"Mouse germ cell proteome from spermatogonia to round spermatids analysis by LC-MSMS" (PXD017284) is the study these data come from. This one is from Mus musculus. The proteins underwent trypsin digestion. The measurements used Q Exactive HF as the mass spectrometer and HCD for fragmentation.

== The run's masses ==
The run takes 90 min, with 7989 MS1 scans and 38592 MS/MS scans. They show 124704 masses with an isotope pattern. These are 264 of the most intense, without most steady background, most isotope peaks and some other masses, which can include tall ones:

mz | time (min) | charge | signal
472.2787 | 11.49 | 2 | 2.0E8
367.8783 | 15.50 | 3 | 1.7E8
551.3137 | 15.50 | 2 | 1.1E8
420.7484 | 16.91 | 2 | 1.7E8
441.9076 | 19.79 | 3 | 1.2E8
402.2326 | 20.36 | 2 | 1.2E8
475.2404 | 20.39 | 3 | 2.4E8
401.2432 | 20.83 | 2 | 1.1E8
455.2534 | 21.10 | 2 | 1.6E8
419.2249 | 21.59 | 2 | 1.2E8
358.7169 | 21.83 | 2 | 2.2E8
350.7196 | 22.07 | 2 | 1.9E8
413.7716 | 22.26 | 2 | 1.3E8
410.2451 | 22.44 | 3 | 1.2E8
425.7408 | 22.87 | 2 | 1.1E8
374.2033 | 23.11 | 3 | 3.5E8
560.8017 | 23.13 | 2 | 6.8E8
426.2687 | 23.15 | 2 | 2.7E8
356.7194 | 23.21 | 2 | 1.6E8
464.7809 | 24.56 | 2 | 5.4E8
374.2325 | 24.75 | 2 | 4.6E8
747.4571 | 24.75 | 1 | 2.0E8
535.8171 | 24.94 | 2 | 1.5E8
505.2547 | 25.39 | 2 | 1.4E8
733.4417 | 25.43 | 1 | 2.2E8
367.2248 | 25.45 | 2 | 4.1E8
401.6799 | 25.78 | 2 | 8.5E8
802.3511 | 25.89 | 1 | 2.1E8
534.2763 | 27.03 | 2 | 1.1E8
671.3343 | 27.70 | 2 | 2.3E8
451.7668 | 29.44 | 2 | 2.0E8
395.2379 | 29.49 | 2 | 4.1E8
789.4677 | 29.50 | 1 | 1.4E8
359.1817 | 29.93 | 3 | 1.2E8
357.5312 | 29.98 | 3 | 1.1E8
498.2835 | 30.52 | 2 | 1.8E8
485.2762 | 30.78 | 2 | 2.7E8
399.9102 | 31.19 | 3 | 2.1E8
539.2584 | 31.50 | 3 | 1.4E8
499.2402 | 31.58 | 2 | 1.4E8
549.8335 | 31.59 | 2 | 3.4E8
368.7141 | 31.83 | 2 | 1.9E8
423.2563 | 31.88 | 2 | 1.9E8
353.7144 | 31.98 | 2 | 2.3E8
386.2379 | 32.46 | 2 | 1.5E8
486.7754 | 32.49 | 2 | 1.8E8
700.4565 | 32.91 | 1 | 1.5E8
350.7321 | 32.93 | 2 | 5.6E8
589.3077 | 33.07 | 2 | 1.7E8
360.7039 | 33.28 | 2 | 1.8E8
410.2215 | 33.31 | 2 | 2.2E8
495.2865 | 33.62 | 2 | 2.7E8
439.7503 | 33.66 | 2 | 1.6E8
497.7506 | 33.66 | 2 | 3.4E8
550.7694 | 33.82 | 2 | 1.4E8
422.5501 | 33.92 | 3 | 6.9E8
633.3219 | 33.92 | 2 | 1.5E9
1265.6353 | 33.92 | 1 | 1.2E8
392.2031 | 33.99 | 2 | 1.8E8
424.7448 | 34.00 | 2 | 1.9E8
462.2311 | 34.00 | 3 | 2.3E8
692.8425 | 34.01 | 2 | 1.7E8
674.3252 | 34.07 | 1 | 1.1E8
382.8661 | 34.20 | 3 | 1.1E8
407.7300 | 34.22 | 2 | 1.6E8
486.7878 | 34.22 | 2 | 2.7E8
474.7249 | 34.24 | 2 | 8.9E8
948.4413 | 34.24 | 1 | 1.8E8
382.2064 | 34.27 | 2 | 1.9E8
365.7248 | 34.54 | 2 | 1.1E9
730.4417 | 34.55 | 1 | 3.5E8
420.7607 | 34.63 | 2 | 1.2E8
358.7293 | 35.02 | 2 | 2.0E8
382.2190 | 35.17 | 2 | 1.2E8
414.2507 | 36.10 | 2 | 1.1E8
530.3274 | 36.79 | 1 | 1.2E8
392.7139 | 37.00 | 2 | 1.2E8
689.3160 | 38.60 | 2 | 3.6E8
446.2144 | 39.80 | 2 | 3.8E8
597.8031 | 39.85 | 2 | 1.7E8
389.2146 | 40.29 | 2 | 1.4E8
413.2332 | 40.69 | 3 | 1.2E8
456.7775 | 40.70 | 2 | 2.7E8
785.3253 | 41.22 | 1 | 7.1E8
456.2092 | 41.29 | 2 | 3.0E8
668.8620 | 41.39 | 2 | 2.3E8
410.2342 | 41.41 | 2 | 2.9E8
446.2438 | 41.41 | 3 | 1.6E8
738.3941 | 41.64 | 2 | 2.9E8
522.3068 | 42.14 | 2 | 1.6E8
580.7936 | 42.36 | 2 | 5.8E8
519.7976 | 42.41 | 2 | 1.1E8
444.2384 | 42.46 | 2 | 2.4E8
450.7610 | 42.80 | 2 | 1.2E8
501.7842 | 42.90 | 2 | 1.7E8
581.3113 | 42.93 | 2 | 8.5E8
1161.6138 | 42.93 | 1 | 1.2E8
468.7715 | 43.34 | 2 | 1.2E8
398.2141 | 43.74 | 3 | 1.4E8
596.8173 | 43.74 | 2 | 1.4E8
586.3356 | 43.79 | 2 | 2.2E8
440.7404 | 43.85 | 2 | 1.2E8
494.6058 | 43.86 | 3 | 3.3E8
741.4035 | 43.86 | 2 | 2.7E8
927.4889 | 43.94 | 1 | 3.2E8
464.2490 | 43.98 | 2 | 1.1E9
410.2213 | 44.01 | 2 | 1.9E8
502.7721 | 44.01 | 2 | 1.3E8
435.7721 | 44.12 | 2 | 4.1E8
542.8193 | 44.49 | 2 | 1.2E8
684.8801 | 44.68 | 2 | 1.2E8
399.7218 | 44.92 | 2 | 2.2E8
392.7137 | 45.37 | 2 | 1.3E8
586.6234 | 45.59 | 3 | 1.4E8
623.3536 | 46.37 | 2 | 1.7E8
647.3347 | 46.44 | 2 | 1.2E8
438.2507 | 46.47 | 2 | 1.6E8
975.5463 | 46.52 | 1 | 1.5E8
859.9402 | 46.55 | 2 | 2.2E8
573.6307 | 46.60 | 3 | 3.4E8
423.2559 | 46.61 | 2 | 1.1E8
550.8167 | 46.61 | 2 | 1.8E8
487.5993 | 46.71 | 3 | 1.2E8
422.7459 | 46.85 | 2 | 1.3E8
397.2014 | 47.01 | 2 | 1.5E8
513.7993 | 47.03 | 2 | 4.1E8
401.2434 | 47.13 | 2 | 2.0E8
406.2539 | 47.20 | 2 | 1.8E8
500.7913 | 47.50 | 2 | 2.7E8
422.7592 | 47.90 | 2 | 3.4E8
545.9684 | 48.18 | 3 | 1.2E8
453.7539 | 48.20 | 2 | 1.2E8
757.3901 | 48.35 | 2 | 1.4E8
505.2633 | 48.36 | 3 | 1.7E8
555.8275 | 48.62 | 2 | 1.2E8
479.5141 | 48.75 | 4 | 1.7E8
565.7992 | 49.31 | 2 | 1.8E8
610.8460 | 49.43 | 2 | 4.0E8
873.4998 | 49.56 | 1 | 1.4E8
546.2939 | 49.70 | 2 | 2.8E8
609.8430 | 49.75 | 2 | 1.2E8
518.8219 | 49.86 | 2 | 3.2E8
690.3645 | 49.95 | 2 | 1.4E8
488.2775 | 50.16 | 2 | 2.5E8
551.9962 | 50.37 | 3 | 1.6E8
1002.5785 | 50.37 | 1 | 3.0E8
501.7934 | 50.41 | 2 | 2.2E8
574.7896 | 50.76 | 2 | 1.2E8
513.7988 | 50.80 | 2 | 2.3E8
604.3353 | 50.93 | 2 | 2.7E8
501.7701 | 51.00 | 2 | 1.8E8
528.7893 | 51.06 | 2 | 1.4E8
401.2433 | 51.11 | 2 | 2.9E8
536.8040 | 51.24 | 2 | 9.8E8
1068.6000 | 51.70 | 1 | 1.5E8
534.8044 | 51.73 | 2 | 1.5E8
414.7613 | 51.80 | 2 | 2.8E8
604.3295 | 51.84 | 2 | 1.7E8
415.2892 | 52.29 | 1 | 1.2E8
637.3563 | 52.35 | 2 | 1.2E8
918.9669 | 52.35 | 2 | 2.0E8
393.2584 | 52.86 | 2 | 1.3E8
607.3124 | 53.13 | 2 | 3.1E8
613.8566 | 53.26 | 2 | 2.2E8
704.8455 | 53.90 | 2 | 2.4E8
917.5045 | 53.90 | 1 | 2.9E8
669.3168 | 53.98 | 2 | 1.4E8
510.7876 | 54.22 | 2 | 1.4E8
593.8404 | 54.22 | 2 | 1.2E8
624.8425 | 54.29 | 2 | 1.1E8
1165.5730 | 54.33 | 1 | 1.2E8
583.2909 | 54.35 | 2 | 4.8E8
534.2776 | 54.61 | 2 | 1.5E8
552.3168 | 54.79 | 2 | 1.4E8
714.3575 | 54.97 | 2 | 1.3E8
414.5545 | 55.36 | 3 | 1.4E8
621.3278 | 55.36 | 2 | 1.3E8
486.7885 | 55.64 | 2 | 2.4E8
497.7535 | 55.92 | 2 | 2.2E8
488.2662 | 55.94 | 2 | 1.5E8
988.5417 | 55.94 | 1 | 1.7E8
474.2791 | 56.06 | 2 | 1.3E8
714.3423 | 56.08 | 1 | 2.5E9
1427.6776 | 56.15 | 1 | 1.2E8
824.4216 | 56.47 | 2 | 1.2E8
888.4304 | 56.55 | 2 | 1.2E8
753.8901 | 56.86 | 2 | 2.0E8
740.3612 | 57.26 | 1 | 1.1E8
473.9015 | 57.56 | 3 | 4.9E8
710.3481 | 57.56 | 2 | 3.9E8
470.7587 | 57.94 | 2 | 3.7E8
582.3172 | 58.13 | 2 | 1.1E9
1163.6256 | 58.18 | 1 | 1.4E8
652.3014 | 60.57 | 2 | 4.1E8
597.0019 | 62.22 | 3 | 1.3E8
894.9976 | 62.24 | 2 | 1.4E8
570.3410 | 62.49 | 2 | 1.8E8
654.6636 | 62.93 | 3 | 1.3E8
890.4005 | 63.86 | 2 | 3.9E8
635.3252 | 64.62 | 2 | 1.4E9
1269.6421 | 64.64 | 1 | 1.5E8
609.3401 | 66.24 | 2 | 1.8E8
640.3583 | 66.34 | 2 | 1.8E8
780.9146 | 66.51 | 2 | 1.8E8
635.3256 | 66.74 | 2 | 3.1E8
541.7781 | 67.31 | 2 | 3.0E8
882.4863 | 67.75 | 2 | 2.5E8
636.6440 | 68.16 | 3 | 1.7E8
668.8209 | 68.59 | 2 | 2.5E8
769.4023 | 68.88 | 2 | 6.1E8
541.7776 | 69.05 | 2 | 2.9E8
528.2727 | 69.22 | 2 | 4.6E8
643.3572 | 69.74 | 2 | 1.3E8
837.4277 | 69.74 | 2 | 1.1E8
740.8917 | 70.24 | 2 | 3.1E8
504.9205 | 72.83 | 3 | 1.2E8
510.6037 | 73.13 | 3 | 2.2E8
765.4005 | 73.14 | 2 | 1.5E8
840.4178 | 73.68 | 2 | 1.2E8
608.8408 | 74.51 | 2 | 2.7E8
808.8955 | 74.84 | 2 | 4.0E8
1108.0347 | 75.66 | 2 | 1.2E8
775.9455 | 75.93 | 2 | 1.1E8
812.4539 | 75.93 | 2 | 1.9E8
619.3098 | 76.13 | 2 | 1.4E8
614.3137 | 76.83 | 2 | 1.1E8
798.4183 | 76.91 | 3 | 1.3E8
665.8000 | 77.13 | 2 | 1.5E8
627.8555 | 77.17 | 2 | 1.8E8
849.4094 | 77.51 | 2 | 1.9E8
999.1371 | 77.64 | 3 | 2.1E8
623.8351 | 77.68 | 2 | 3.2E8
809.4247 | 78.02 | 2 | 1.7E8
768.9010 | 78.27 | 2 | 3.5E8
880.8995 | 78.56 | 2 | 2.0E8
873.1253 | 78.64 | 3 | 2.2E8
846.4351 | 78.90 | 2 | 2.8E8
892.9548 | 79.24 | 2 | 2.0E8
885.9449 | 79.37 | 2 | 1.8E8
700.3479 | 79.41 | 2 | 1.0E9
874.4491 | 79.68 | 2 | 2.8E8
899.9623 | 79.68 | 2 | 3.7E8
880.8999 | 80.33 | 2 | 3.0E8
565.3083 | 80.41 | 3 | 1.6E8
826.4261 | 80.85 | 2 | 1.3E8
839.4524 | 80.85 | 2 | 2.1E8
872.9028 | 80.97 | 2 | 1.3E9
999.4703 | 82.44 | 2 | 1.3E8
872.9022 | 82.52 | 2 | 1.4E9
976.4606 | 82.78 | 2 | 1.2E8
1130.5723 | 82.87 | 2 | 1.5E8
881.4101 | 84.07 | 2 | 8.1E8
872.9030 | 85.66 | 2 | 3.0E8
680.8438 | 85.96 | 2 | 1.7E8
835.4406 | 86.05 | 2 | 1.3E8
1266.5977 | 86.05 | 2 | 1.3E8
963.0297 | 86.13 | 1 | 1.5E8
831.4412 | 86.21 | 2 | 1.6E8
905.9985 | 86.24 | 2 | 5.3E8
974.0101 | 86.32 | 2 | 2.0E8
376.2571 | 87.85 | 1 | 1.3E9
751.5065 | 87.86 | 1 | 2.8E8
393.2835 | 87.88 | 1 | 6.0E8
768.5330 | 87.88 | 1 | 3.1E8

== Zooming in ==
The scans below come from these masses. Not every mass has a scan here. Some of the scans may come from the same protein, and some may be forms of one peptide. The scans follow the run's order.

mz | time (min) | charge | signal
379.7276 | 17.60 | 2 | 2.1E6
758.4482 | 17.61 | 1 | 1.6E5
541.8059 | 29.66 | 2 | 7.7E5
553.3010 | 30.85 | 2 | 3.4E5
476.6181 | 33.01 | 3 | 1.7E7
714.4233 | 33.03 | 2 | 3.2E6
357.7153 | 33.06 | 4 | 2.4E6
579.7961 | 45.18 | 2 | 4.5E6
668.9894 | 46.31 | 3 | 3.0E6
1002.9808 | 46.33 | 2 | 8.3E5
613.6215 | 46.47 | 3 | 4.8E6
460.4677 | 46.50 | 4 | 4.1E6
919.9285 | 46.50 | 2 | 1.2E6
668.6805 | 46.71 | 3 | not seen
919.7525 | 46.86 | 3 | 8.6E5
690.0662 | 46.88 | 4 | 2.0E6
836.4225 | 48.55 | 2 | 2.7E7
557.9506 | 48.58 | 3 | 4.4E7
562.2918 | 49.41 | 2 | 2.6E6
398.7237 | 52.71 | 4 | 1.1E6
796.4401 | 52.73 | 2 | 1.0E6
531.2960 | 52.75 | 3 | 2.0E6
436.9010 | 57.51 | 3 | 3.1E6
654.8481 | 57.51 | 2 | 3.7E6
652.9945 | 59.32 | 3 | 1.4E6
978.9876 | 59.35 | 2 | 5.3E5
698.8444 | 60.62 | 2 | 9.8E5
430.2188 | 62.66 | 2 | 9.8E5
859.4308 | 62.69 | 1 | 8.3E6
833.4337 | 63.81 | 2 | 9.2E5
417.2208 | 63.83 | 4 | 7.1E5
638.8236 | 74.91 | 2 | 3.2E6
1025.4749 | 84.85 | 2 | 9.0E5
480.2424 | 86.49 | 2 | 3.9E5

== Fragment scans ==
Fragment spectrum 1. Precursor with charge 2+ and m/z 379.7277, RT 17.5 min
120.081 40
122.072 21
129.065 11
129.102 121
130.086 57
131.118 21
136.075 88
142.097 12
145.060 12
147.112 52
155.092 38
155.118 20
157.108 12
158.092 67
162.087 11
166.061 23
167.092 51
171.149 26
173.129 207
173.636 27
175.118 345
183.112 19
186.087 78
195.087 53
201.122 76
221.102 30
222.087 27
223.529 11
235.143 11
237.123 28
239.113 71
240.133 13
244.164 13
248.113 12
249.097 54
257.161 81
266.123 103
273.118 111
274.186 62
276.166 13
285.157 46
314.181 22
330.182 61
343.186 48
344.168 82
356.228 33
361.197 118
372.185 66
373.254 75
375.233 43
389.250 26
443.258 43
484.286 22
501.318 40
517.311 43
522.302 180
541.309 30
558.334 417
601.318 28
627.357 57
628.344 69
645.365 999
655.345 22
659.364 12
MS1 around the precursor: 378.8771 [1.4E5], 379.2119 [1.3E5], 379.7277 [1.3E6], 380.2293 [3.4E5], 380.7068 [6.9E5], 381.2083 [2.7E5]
Marked peaks:
175.118 → y1
274.186 → y2
373.254 → y3
558.334 → y5
645.365 → y6
201.122 → b2
157.108 → y1-H2O
158.092 → y1-NH3
257.161 → y2-NH3
356.228 → y3-NH3
484.286 → y4-NH3
541.309 → y5-NH3
627.357 → y6-H2O
628.344 → y6-NH3
314.181 → y6-H2O²⁺
183.112 → b2-H2O
240.133 → b3-H2O
173.129 → a2
145.060 → internal SG
186.087 → internal GQ
273.118 → internal SGQ
285.157 → internal GQV
372.185 → internal SGQV
Possible peptides:
1) ISGQVVR [99%]
Protein: DNA replication licensing factor MCM6 (Mcm6, P97311)

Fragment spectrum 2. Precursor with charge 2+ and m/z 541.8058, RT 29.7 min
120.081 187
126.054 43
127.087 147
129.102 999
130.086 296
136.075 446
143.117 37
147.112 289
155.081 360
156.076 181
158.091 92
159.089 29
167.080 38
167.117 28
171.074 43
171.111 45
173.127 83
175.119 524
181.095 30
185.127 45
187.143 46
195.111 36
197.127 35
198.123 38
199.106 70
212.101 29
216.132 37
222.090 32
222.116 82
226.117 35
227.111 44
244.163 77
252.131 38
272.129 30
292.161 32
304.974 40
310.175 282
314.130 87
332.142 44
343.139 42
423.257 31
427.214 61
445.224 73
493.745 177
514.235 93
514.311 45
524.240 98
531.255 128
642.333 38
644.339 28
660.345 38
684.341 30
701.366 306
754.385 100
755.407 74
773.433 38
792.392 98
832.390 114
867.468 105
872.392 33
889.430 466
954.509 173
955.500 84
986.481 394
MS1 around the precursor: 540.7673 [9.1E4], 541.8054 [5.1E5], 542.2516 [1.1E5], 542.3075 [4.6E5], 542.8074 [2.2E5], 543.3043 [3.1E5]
Marked peaks:
147.112 → y1
310.175 → y2
423.257 → y3
754.385 → y6
867.468 → y7
954.509 → y8
216.132 → b2
660.345 → b6
773.433 → b7
129.102 → y1-H2O
130.086 → y1-NH3
292.161 → y2-H2O
198.123 → b2-H2O
199.106 → b2-NH3
642.333 → b6-H2O
314.130 → internal TET-H2O
332.142 → internal TET
445.224 → internal LTET
136.075 → imm. Y
Possible peptides:
1) KSLTETIYK [99%]
Protein: 7SK snRNA methylphosphate capping enzyme (Mepce, Q8K3A9)

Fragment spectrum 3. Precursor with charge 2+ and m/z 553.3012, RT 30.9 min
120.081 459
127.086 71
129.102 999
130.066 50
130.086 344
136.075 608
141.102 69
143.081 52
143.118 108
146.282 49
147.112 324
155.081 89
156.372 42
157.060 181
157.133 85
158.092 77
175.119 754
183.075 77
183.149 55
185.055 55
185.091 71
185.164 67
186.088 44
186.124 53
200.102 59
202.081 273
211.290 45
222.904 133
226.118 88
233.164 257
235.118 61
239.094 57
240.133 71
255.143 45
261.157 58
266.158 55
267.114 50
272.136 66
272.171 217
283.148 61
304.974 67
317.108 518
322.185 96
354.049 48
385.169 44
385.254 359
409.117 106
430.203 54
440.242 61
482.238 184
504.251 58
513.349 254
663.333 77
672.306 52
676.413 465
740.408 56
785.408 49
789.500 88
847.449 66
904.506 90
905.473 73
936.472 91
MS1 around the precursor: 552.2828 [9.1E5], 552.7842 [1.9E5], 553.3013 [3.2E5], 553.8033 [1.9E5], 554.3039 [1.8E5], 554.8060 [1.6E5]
Marked peaks:
175.119 → y1
385.254 → y3
513.349 → y4
676.413 → y5
789.500 → y6
202.081 → b2
317.108 → b3
158.092 → y1-NH3
185.055 → b2-NH3
136.075 → imm. Y
Possible peptides:
1) SNDLYKPLR [99%]
Protein: Programmed cell death 6-interacting protein (Pdcd6ip, Q9WU78)

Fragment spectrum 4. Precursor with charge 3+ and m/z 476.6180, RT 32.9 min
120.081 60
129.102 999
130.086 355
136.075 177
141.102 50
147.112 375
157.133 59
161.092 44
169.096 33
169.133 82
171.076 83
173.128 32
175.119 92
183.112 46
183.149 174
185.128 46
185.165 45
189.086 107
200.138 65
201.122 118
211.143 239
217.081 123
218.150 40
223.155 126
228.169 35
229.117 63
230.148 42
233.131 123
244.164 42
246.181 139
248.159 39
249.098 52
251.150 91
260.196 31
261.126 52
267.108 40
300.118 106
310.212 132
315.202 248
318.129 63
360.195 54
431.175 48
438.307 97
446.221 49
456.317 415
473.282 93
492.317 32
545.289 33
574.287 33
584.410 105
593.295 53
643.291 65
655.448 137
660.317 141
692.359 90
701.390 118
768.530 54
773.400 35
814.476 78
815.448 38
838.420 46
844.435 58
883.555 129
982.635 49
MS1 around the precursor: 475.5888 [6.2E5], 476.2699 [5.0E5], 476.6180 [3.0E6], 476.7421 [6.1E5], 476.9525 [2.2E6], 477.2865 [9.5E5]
Marked peaks:
147.112 → y1
246.181 → y2
456.317 → y4
584.410 → y5
655.448 → y6
768.530 → y7
883.555 → y8
982.635 → y9
230.148 → b2
446.221 → b4
545.289 → b5
660.317 → b6
773.400 → b7
844.435 → b8
129.102 → y1-H2O
130.086 → y1-NH3
228.169 → y2-H2O
438.307 → y4-H2O
643.291 → b6-NH3
300.118 → internal TSE-H2O
310.212 → internal PLV
318.129 → internal TSE
431.175 → internal SEVD
Possible peptides:
1) KTSEVDLAKPLVK [99%]
Protein: Programmed cell death 6-interacting protein (Pdcd6ip, Q9WU78)

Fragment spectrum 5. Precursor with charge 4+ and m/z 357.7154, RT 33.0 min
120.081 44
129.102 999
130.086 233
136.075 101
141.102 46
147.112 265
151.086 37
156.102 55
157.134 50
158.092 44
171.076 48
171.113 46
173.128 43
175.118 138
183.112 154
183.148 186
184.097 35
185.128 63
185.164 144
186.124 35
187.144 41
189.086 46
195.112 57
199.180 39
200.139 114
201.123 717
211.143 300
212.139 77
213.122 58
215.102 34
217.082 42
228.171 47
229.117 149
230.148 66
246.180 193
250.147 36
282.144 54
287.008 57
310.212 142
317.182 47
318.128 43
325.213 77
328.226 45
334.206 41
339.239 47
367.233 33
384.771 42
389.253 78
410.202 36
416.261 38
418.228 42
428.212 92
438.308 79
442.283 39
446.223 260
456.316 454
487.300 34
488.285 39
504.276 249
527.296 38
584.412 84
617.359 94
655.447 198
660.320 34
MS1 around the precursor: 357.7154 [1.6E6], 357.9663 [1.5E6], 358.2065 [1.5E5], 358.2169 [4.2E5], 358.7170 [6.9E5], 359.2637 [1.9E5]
Same neutral mass as scan 4, at another charge and at about the same time. Recurring here: scan 4's b2, b4, b6, y1, y2, y4, y5 and y6.
Marked peaks:
147.112 → y1
246.180 → y2
456.316 → y4
584.412 → y5
655.447 → y6
328.226 → y6²⁺
384.771 → y7²⁺
442.283 → y8²⁺
230.148 → b2
317.182 → b3
446.223 → b4
660.320 → b6
129.102 → y1-H2O
130.086 → y1-NH3
228.171 → y2-H2O
438.308 → y4-H2O
212.139 → b2-H2O
213.122 → b2-NH3
428.212 → b4-H2O
215.102 → b4-NH3²⁺
418.228 → a4
310.212 → internal PLV
318.128 → internal TSE
339.239 → internal KPL
Possible peptides:
1) KTSEVDLAKPLVK [99%]
Protein: Programmed cell death 6-interacting protein (Pdcd6ip, Q9WU78)

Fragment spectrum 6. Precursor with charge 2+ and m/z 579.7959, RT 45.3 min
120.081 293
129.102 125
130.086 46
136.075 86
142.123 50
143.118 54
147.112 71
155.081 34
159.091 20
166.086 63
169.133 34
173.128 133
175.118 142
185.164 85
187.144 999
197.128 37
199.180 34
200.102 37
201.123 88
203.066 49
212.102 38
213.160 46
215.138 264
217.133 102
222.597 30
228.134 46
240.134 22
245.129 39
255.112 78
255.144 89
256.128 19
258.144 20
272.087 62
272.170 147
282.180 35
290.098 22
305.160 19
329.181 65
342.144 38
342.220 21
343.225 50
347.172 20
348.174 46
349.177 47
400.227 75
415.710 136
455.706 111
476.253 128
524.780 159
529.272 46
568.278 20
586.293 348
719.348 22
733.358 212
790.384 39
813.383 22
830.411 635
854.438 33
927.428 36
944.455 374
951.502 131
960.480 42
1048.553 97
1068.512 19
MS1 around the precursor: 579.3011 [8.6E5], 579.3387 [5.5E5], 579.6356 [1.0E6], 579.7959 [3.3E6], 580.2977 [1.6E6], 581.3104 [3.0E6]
Marked peaks:
175.118 → y1
272.170 → y2
400.227 → y3
529.272 → y4
586.293 → y5
733.358 → y6
830.411 → y7
415.710 → y7²⁺
944.455 → y8
215.138 → b2
329.181 → b3
255.144 → y2-NH3
568.278 → y5-H2O
813.383 → y7-NH3
927.428 → y8-NH3
197.128 → b2-H2O
187.144 → a2
212.102 → internal NP
217.133 → internal PF-CO
228.134 → internal IN
245.129 → internal PF
120.081 → imm. F
Possible peptides:
1) TINPFGEQPR [99%]
Protein: PACRG-like protein (Pacrgl, Q9D3X5)

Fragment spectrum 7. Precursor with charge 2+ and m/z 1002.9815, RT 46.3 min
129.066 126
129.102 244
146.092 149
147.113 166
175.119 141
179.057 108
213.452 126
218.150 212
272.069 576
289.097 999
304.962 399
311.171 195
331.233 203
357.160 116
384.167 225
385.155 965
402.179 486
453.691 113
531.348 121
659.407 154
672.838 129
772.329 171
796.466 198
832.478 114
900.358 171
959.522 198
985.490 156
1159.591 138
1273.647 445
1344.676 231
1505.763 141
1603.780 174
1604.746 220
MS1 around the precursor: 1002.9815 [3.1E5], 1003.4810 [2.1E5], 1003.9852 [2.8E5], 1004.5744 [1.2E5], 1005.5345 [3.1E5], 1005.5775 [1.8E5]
Marked peaks:
147.113 → y1
218.150 → y2
331.233 → y3
531.348 → y5
659.407 → y6
796.466 → y7
959.522 → y8
1159.591 → y10
1273.647 → y11
1344.676 → y12
672.838 → y12²⁺
1603.780 → y14
289.097 → b2
402.179 → b3
129.102 → y1-H2O
272.069 → b2-NH3
384.167 → b3-H2O
385.155 → b3-NH3
900.358 → b8-NH3
772.329 → b13-H2O²⁺
Possible peptides:
1) QC(+57.02)IMQANAEYHQSILAK [99%]
Protein: Programmed cell death 6-interacting protein (Pdcd6ip, Q9WU78)

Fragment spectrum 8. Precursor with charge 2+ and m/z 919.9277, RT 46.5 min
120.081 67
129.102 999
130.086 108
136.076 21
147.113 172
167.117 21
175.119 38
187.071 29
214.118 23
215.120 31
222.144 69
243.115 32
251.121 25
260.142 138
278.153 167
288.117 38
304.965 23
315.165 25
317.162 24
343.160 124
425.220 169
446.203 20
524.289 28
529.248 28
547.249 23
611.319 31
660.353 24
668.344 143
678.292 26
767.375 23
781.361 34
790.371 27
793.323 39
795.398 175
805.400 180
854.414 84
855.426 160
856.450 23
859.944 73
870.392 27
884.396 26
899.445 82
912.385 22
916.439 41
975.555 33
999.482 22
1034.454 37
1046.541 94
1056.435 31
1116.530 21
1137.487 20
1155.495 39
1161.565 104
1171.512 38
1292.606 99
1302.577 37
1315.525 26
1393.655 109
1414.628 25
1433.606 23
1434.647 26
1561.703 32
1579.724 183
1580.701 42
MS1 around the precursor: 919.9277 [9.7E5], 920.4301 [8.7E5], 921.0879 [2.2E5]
Marked peaks:
147.113 → y1
278.153 → y2
425.220 → y3
524.289 → y4
611.319 → y5
668.344 → y6
805.400 → y7
1046.541 → y9
1161.565 → y10
1292.606 → y11
1393.655 → y12
1579.724 → y14
790.371 → y14²⁺
854.414 → y15²⁺
260.142 → b2
317.162 → b3
446.203 → b4
547.249 → b5
678.292 → b6
793.323 → b7
1034.454 → b9
1171.512 → b10
1414.628 → b13
1561.703 → b14
781.361 → b14²⁺
129.102 → y1-H2O
130.086 → y1-NH3
916.439 → y8-NH3
243.115 → b2-NH3
529.248 → b5-H2O
187.071 → internal GE
288.117 → internal GET
315.165 → internal KGE
120.081 → imm. F
Possible peptides:
1) MKGETMDLQHGSVFMK [99%]
Protein: L-lactate dehydrogenase (Ldhal6b, Q8BVP2)

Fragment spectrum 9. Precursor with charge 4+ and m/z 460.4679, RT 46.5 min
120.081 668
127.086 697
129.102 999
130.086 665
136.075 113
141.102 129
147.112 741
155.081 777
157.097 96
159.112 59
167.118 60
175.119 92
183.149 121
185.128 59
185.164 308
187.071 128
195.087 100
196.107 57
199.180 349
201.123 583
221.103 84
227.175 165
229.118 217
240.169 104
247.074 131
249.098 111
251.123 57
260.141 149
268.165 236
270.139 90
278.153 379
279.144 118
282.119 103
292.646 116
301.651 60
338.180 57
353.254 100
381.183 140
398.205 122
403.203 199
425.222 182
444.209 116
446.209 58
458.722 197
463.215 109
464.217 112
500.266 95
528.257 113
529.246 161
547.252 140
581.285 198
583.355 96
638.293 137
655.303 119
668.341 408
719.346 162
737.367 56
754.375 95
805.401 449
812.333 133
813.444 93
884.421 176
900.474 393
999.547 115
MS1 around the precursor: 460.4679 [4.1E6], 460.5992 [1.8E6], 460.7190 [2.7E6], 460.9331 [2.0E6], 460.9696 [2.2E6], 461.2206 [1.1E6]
Same neutral mass as scan 8, in a different charge state and at about the same time. The peaks in common include scan 8's b2, b4, b5, y1, y2, y3, y6 and y7.
Marked peaks:
147.112 → y1
278.153 → y2
425.222 → y3
668.341 → y6
805.401 → y7
403.203 → y7²⁺
581.285 → y10²⁺
260.141 → b2
446.209 → b4
547.252 → b5
129.102 → y1-H2O
130.086 → y1-NH3
458.722 → y8-NH3²⁺
638.293 → y11-NH3²⁺
529.246 → b5-H2O
282.119 → internal HGS
120.081 → imm. F
Possible peptides:
1) MKGETMDLQHGSVFMK [99%]
Protein: L-lactate dehydrogenase (Ldhal6b, Q8BVP2)
Probably co-isolated: GPLLVSTESHLVK (3+), giving b2 155.081, b3 268.165, y5 583.355, y7 813.444, y8 900.474, y9 999.547

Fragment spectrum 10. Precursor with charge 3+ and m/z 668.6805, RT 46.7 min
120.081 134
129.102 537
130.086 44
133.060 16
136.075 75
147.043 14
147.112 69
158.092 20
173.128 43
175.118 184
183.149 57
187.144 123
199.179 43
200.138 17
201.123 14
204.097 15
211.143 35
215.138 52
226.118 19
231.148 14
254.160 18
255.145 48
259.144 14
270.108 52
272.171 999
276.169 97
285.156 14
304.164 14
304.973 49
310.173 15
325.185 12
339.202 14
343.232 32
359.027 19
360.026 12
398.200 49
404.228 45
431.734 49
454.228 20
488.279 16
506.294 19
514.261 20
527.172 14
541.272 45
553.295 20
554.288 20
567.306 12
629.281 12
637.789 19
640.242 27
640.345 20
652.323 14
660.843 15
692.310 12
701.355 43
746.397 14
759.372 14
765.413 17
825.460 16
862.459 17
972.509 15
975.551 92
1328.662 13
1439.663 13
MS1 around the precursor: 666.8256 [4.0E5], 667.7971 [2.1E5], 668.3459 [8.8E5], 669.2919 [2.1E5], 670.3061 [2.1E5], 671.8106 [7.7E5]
Marked peaks:
175.118 → y1
272.171 → y2
541.272 → y5
825.460 → y8
276.169 → b2
404.228 → b3
158.092 → y1-NH3
254.160 → y2-H2O
255.145 → y2-NH3
259.144 → b2-NH3
270.108 → internal PGD
304.164 → internal VFG
398.200 → internal KPGD
120.081 → imm. F
Possible peptides:
1) FKQGEDNLVFGVKPGDPR selected as M+1 [90%]
Protein: DNA-directed RNA polymerase I subunit RPA2 (Polr1b, P70700)

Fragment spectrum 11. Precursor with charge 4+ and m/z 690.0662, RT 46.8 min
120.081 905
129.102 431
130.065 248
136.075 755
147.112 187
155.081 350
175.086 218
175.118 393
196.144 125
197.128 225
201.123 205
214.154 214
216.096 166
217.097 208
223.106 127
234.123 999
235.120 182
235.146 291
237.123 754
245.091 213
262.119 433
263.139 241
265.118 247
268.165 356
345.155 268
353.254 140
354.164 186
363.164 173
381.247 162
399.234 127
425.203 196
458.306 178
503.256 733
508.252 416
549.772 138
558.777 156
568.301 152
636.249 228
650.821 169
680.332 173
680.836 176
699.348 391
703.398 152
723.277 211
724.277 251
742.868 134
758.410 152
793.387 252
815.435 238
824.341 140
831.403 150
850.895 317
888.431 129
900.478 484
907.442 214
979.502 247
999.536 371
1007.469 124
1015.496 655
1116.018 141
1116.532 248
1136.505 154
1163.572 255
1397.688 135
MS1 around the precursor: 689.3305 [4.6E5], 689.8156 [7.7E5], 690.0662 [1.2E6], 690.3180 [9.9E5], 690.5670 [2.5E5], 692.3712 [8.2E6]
Marked peaks:
175.118 → y1
503.256 → y5
815.435 → y8
1163.572 → y11
650.821 → y12²⁺
1397.688 → y13
699.348 → y13²⁺
742.868 → y14²⁺
793.387 → y15²⁺
850.895 → y16²⁺
907.442 → y17²⁺
1116.018 → y21²⁺
262.119 → b2
363.164 → b3
245.091 → b2-NH3
345.155 → b3-H2O
234.123 → a2
216.096 → internal TN
235.120 → internal PH
237.123 → internal TY-CO
265.118 → internal TY
120.081 → imm. F
136.075 → imm. Y
Possible peptides:
1) NFTYSDTNLDTSPHFNSPSKPSSGR selected as M+1 [99%]
Protein: Fanconi anemia group J protein homolog (Brip1, Q5SXJ3)

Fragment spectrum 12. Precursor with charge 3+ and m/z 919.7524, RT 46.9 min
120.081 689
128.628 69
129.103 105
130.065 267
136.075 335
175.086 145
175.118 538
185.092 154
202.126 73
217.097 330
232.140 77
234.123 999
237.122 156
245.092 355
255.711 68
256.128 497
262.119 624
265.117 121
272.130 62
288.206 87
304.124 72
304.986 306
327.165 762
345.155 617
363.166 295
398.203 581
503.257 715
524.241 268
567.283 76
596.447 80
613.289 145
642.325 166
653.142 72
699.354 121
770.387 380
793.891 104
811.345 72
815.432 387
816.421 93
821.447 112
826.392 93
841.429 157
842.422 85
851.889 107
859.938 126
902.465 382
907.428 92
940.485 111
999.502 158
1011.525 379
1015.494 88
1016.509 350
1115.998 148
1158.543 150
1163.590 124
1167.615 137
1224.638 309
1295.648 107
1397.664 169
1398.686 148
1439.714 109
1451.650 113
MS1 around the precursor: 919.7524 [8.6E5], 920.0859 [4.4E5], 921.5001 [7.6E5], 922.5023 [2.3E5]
Marked peaks:
175.118 → y1
232.140 → y2
503.257 → y5
815.432 → y8
902.465 → y9
1016.509 → y10
1163.590 → y11
1397.664 → y13
699.354 → y13²⁺
907.428 → y17²⁺
1115.998 → y21²⁺
262.119 → b2
363.166 → b3
245.092 → b2-NH3
345.155 → b3-H2O
234.123 → a2
185.092 → internal SP
237.122 → internal TY-CO
265.117 → internal TY
120.081 → imm. F
136.075 → imm. Y
Possible peptides:
1) NFTYSDTNLDTSPHFNSPSKPSSGR selected as M+1 [99%]
Protein: Fanconi anemia group J protein homolog (Brip1, Q5SXJ3)

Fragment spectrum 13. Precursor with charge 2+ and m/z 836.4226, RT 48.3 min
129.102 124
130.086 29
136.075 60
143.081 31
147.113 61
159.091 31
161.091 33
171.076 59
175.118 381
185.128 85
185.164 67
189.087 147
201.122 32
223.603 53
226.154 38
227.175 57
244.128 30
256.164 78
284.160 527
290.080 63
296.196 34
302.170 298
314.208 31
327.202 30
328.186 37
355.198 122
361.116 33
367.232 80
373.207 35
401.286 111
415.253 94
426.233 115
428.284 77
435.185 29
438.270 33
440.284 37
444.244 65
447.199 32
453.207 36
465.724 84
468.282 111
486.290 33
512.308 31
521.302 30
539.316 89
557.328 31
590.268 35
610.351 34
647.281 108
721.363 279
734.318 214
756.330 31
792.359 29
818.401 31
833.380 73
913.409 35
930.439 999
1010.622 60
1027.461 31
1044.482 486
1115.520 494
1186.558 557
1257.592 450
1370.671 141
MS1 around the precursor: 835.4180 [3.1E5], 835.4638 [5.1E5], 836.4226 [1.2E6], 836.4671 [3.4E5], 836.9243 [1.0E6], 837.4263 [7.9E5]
Marked peaks:
175.118 → y1
453.207 → y3
590.268 → y4
647.281 → y5
734.318 → y6
833.380 → y7
930.439 → y8
465.724 → y8²⁺
1044.482 → y9
1115.520 → y10
1186.558 → y11
1257.592 → y12
1370.671 → y13
189.087 → b2
302.170 → b3
415.253 → b4
486.290 → b5
557.328 → b6
913.409 → y8-NH3
1027.461 → y9-NH3
171.076 → b2-H2O
284.160 → b3-H2O
468.282 → b5-H2O
539.316 → b6-H2O
610.351 → b7-H2O
161.091 → a2
143.081 → internal AA
185.128 → internal LA
201.122 → internal SI
227.175 → internal IL
244.128 → internal VSG
256.164 → internal LAA
296.196 → internal SIL-H2O
314.208 → internal SIL
327.202 → internal LAAA
136.075 → imm. Y
Possible peptides:
1) TSILAAANPVSGHYDR [99%]
Protein: DNA replication licensing factor MCM6 (Mcm6, P97311)

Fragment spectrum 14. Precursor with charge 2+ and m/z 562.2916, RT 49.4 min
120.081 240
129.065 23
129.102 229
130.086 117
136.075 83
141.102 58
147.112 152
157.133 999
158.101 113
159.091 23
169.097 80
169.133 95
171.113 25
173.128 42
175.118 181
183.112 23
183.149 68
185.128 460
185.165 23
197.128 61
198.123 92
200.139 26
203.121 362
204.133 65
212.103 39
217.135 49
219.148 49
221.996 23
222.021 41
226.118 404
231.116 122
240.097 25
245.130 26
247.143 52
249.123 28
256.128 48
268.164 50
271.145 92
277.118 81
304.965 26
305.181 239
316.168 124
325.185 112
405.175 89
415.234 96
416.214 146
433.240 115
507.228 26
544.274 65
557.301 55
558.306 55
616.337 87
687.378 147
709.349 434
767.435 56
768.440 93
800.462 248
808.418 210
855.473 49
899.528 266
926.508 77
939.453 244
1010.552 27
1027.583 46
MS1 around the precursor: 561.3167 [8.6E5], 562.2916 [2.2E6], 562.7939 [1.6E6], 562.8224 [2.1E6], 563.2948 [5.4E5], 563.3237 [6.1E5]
Marked peaks:
147.112 → y1
204.133 → y2
305.181 → y3
433.240 → y4
709.349 → y6
808.418 → y7
939.453 → y8
185.128 → b2
316.168 → b3
415.234 → b4
129.102 → y1-H2O
130.086 → y1-NH3
416.214 → y4-NH3
544.274 → y5-H2O
157.133 → a2
203.121 → internal MV-CO
217.135 → internal IM-CO
219.148 → internal VF-CO
231.116 → internal MV
245.130 → internal IM
247.143 → internal VF
249.123 → internal FE-CO
277.118 → internal FE
405.175 → internal FEQ
507.228 → internal MVFE
120.081 → imm. F
Possible peptides:
1) AIMVFEQTGK [99%]
Protein: Fanconi anemia group A protein homolog (Fanca, Q9JL70)

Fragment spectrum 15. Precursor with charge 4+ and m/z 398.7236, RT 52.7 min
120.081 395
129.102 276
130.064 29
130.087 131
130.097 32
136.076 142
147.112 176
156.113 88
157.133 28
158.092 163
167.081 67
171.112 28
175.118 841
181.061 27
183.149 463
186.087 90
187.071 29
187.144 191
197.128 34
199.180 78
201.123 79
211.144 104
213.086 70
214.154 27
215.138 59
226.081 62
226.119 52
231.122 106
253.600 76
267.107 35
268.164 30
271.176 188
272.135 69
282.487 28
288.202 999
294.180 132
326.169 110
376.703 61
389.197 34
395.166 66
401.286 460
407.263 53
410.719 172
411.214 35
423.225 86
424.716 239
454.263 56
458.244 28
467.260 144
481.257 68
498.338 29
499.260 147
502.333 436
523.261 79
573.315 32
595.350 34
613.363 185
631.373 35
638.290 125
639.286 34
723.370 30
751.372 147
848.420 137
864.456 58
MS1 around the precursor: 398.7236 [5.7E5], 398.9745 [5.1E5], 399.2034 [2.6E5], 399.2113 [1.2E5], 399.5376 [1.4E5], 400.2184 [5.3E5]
Marked peaks:
175.118 → y1
288.202 → y2
401.286 → y3
502.333 → y4
631.373 → y5
211.144 → b2
326.169 → b3
454.263 → b4
389.197 → b7²⁺
848.420 → b8
424.716 → b8²⁺
481.257 → b9²⁺
158.092 → y1-NH3
271.176 → y2-NH3
613.363 → y5-H2O
573.315 → b5-H2O
183.149 → a2
187.071 → internal EG
187.144 → internal TL-CO
197.128 → internal TL-H2O
215.138 → internal TL
267.107 → internal HE
395.166 → internal HEGA
Possible peptides:
1) PLDKHEGALETLLR [99%]
Protein: Programmed cell death 6-interacting protein (Pdcd6ip, Q9WU78)

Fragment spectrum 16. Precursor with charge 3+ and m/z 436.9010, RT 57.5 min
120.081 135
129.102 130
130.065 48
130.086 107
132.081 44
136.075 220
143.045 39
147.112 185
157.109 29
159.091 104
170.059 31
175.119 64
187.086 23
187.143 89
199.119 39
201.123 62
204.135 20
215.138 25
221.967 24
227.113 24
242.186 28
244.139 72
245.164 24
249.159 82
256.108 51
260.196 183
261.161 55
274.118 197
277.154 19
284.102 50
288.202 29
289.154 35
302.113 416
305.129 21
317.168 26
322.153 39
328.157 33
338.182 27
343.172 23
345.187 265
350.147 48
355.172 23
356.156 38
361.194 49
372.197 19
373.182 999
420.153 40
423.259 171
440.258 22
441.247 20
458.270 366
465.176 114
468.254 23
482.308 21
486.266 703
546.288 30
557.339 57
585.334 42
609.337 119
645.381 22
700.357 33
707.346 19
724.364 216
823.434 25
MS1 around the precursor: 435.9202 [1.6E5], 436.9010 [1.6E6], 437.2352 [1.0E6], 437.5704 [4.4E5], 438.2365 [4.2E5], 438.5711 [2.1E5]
Marked peaks:
147.112 → y1
260.196 → y2
423.259 → y3
609.337 → y4
724.364 → y5
823.434 → y6
244.139 → b2
373.182 → b3
486.266 → b4
585.334 → b5
700.357 → b6
129.102 → y1-H2O
130.086 → y1-NH3
242.186 → y2-H2O
227.113 → b2-NH3
355.172 → b3-H2O
356.156 → b3-NH3
468.254 → b4-H2O
345.187 → a3
458.270 → a4
557.339 → a5
249.159 → internal YL-CO
274.118 → internal N(+0.98)W-CO
277.154 → internal YL
302.113 → internal N(+0.98)W
322.153 → internal WY-CO
350.147 → internal WY
465.176 → internal N(+0.98)WY
136.075 → imm. Y
159.091 → imm. W
Possible peptides:
1) RSELVN(+0.98)WYLK [99%]
Protein: DNA replication licensing factor MCM6 (Mcm6, P97311)

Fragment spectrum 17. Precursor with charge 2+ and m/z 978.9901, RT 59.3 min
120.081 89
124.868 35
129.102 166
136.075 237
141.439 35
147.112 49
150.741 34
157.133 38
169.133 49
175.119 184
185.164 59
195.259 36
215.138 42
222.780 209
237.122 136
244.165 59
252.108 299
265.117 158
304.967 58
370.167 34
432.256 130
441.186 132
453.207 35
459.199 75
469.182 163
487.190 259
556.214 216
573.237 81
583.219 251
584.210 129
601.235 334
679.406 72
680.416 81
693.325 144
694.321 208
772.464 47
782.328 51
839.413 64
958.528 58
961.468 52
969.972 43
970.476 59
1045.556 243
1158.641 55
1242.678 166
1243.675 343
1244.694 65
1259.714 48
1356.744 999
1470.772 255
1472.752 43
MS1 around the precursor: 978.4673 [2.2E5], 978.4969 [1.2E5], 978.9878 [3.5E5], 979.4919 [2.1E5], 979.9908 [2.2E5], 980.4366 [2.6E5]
Marked peaks:
175.119 → y1
432.256 → y4
772.464 → y7
958.528 → y9
1045.556 → y10
1158.641 → y11
1356.744 → y13
1470.772 → y14
487.190 → b4
601.235 → b5
1242.678 → y12-NH3
469.182 → b4-H2O
583.219 → b5-H2O
584.210 → b5-NH3
839.413 → b16-H2O²⁺
459.199 → a4
573.237 → a5
969.972 → parent-H2O²⁺
970.476 → parent-NH3²⁺
215.138 → internal TI
252.108 → internal HN
136.075 → imm. Y
Possible peptides:
1) EGYHNPTISGENLIGLSR [99%]
Protein: General transcription factor 3C polypeptide 5 (Gtf3c5, Q8R2T8)

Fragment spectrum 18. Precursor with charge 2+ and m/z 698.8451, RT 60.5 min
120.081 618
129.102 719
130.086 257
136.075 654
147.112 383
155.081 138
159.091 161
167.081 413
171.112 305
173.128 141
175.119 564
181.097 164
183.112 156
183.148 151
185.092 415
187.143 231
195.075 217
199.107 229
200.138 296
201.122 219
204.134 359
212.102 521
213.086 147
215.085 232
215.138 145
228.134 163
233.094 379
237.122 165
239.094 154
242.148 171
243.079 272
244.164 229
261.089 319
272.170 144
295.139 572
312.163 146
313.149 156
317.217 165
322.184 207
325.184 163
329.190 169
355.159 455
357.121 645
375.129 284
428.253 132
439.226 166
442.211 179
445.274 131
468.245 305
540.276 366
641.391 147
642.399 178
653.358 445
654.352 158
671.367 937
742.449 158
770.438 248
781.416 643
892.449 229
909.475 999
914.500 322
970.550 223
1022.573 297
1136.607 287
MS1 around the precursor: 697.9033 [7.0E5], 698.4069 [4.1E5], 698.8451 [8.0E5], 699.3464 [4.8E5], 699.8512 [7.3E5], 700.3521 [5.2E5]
Marked peaks:
175.119 → y1
439.226 → y3
540.276 → y4
653.358 → y5
781.416 → y6
909.475 → y7
1022.573 → y8
1136.607 → y9
261.089 → b2
375.129 → b3
892.449 → y7-NH3
243.079 → b2-H2O
357.121 → b3-H2O
233.094 → a2
136.075 → imm. Y
Possible peptides:
1) EMNIQQLTTYR [99%]
Protein: Calretinin (Calb2, Q08331)
Probably co-isolated: NPTISLVPEQIGK (2+), giving y1 147.112, y2 204.134, b2 212.102, b3 313.149, y3 317.217, y4 445.274, y6 671.367, y7 770.438, y9 970.550

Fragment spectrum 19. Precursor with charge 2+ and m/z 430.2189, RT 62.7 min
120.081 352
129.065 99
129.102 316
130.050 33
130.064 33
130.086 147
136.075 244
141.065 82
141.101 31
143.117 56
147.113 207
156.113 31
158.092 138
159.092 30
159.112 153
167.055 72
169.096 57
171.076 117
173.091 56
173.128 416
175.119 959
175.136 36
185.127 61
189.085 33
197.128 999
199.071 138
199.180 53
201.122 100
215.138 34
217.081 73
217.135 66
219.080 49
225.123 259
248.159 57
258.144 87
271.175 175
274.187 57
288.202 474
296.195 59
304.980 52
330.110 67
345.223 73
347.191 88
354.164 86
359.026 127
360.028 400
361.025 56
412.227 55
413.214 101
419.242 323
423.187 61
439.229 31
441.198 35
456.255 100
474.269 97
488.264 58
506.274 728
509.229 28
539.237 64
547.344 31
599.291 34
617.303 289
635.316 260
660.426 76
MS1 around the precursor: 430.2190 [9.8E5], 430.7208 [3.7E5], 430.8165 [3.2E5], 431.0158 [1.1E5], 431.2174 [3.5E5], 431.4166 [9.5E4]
Marked peaks:
175.119 → y1
288.202 → y2
419.242 → y3
506.274 → y4
635.316 → y5
225.123 → b2
354.164 → b3
441.198 → b4
158.092 → y1-NH3
271.175 → y2-NH3
488.264 → y4-H2O
617.303 → y5-H2O
423.187 → b4-H2O
197.128 → a2
189.085 → internal ES-CO
199.071 → internal ES-H2O
217.081 → internal ES
219.080 → internal SM
Possible peptides:
1) (-17.03)-QLESMIR [99%]
Protein: DNA replication licensing factor MCM6 (Mcm6, P97311)

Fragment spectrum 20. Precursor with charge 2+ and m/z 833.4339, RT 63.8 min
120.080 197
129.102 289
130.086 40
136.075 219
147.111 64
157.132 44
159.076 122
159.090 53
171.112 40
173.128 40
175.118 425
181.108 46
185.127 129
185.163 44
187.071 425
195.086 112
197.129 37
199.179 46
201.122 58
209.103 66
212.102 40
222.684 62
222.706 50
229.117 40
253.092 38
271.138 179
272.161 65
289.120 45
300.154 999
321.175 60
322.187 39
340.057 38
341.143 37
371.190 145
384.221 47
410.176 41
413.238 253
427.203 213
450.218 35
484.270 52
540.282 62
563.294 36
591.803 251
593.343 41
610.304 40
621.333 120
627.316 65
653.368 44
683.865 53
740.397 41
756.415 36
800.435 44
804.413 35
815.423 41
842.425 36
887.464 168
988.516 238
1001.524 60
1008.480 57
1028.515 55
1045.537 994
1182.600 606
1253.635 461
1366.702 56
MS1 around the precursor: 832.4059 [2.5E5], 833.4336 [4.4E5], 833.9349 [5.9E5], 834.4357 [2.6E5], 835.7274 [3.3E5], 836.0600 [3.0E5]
Marked peaks:
175.118 → y1
427.203 → y3
540.282 → y4
653.368 → y5
800.435 → y6
887.464 → y7
988.516 → y8
1045.537 → y9
1182.600 → y10
591.803 → y10²⁺
1253.635 → y11
627.316 → y11²⁺
1366.702 → y12
683.865 → y12²⁺
740.397 → y13²⁺
187.071 → b2
300.154 → b3
413.238 → b4
484.270 → b5
621.333 → b6
410.176 → y3-NH3
1028.515 → y9-NH3
159.076 → a2
272.161 → a3
157.132 → internal AL-CO
181.108 → internal AH-CO
185.127 → internal AL
195.086 → internal HG
209.103 → internal AH
253.092 → internal HD
322.187 → internal LAH
120.080 → imm. F
Possible peptides:
1) DALLAHGTSFLLHDR [99%]
Protein: DNA-directed RNA polymerase I subunit RPA2 (Polr1b, P70700)

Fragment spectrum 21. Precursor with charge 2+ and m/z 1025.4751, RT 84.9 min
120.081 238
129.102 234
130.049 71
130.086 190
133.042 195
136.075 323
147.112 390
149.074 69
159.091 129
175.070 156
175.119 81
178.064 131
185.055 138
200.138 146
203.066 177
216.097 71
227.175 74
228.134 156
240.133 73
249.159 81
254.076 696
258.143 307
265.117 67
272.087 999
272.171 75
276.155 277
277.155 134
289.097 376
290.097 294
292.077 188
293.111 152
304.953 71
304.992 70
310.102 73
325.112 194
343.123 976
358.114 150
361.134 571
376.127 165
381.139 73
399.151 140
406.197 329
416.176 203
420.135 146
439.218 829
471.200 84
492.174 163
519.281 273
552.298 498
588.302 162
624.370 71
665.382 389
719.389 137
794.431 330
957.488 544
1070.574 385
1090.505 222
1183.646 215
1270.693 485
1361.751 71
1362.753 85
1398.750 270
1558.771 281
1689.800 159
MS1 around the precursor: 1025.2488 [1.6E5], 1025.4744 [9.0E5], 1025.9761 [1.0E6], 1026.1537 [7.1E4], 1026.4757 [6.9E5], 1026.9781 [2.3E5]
Marked peaks:
147.112 → y1
276.155 → y2
439.218 → y3
552.298 → y4
665.382 → y5
794.431 → y6
957.488 → y7
1070.574 → y8
1183.646 → y9
1270.693 → y10
1398.750 → y11
1558.771 → y12
1689.800 → y13
203.066 → b2
290.097 → b3
361.134 → b4
492.174 → b5
129.102 → y1-H2O
130.086 → y1-NH3
258.143 → y2-H2O
185.055 → b2-H2O
272.087 → b3-H2O
343.123 → b4-H2O
175.070 → a2
216.097 → internal QS
227.175 → internal LL
249.159 → internal LY-CO
265.117 → internal YE-CO
277.155 → internal LY
289.097 → internal C(+57.02)Q
292.077 → internal MC(+57.02)
293.111 → internal YE
358.114 → internal C(+57.02)QS-H2O
376.127 → internal C(+57.02)QS
406.197 → internal LYE
420.135 → internal MC(+57.02)Q
519.281 → internal LLYE
133.042 → imm. C(cam)
136.075 → imm. Y
Possible peptides:
1) DSSAMC(+57.02)QSLLYELLYEK [99%]
Protein: OTU domain-containing protein 4 (Otud4, B2RRE7)

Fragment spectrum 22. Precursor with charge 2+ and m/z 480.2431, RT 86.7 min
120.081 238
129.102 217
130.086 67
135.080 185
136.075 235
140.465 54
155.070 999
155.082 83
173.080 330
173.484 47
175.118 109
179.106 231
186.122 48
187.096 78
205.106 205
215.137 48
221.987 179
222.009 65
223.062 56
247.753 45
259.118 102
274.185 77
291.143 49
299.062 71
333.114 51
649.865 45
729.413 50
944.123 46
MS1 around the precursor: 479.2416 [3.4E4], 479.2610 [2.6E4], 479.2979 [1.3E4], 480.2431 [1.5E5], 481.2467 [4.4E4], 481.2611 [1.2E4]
Marked peaks: none made
Possible peptides: no peptide assigned

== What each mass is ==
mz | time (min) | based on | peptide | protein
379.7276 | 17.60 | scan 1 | ISGQVVR | Mcm6
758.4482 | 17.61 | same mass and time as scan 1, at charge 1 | ISGQVVR | Mcm6
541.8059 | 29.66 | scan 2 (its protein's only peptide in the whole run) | KSLTETIYK | Mepce (rests on one peptide)
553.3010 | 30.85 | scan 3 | SNDLYKPLR | Pdcd6ip
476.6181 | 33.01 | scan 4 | KTSEVDLAKPLVK | Pdcd6ip
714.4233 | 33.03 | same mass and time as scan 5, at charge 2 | KTSEVDLAKPLVK | Pdcd6ip
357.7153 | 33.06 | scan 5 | KTSEVDLAKPLVK | Pdcd6ip
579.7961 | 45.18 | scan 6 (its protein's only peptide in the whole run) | TINPFGEQPR | Pacrgl (rests on one peptide)
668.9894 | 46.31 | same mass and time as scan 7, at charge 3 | QC(+57.02)IMQANAEYHQSILAK | Pdcd6ip
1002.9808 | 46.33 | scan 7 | QC(+57.02)IMQANAEYHQSILAK | Pdcd6ip
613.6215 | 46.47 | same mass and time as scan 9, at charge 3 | MKGETMDLQHGSVFMK | Ldhal6b
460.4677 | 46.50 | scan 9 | MKGETMDLQHGSVFMK | Ldhal6b
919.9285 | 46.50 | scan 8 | MKGETMDLQHGSVFMK | Ldhal6b
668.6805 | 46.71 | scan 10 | FKQGEDNLVFGVKPGDPR selected as M+1 | Polr1b
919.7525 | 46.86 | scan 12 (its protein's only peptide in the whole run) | NFTYSDTNLDTSPHFNSPSKPSSGR selected as M+1 | Brip1 (rests on one peptide)
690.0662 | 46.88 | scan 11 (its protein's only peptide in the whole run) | NFTYSDTNLDTSPHFNSPSKPSSGR selected as M+1 | Brip1 (rests on one peptide)
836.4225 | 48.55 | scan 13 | TSILAAANPVSGHYDR | Mcm6
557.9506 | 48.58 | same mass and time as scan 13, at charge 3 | TSILAAANPVSGHYDR | Mcm6
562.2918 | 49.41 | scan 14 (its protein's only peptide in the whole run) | AIMVFEQTGK | Fanca (rests on one peptide)
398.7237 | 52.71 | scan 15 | PLDKHEGALETLLR | Pdcd6ip
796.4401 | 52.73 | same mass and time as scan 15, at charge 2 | PLDKHEGALETLLR | Pdcd6ip
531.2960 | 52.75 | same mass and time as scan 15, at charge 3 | PLDKHEGALETLLR | Pdcd6ip
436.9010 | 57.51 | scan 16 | RSELVN(+0.98)WYLK | Mcm6
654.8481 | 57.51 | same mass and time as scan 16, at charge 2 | RSELVN(+0.98)WYLK | Mcm6
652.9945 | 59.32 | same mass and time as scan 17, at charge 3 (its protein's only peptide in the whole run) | EGYHNPTISGENLIGLSR | Gtf3c5 (rests on one peptide)
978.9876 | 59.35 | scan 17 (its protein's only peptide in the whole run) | EGYHNPTISGENLIGLSR | Gtf3c5 (rests on one peptide)
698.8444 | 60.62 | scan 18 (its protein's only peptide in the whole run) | EMNIQQLTTYR | Calb2 (rests on one peptide)
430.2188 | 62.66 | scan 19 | (-17.03)-QLESMIR | Mcm6
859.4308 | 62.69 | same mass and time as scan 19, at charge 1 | (-17.03)-QLESMIR | Mcm6
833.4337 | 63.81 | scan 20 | DALLAHGTSFLLHDR | Polr1b
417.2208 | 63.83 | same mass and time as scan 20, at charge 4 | DALLAHGTSFLLHDR | Polr1b
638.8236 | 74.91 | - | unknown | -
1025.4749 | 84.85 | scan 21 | DSSAMC(+57.02)QSLLYELLYEK | Otud4
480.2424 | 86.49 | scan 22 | unknown | -

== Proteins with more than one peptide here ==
- Scans 1, 13, 16 and 19: 4 peptides of DNA replication licensing factor MCM6 (Mcm6, P97311). These scans cover residues 137-143, 497-512, 620-626 and 745-754 of its 821 residues.
- Scans 3, 4, 5, 7 and 15: 4 peptides of Programmed cell death 6-interacting protein (Pdcd6ip, Q9WU78). These scans cover residues 11-23, 57-70, 249-265 and 481-489 of its 869 residues.
- Scans 10 and 20: 2 peptides of DNA-directed RNA polymerase I subunit RPA2 (Polr1b, P70700). These scans cover residues 785-802 and 1043-1057 of its 1135 residues.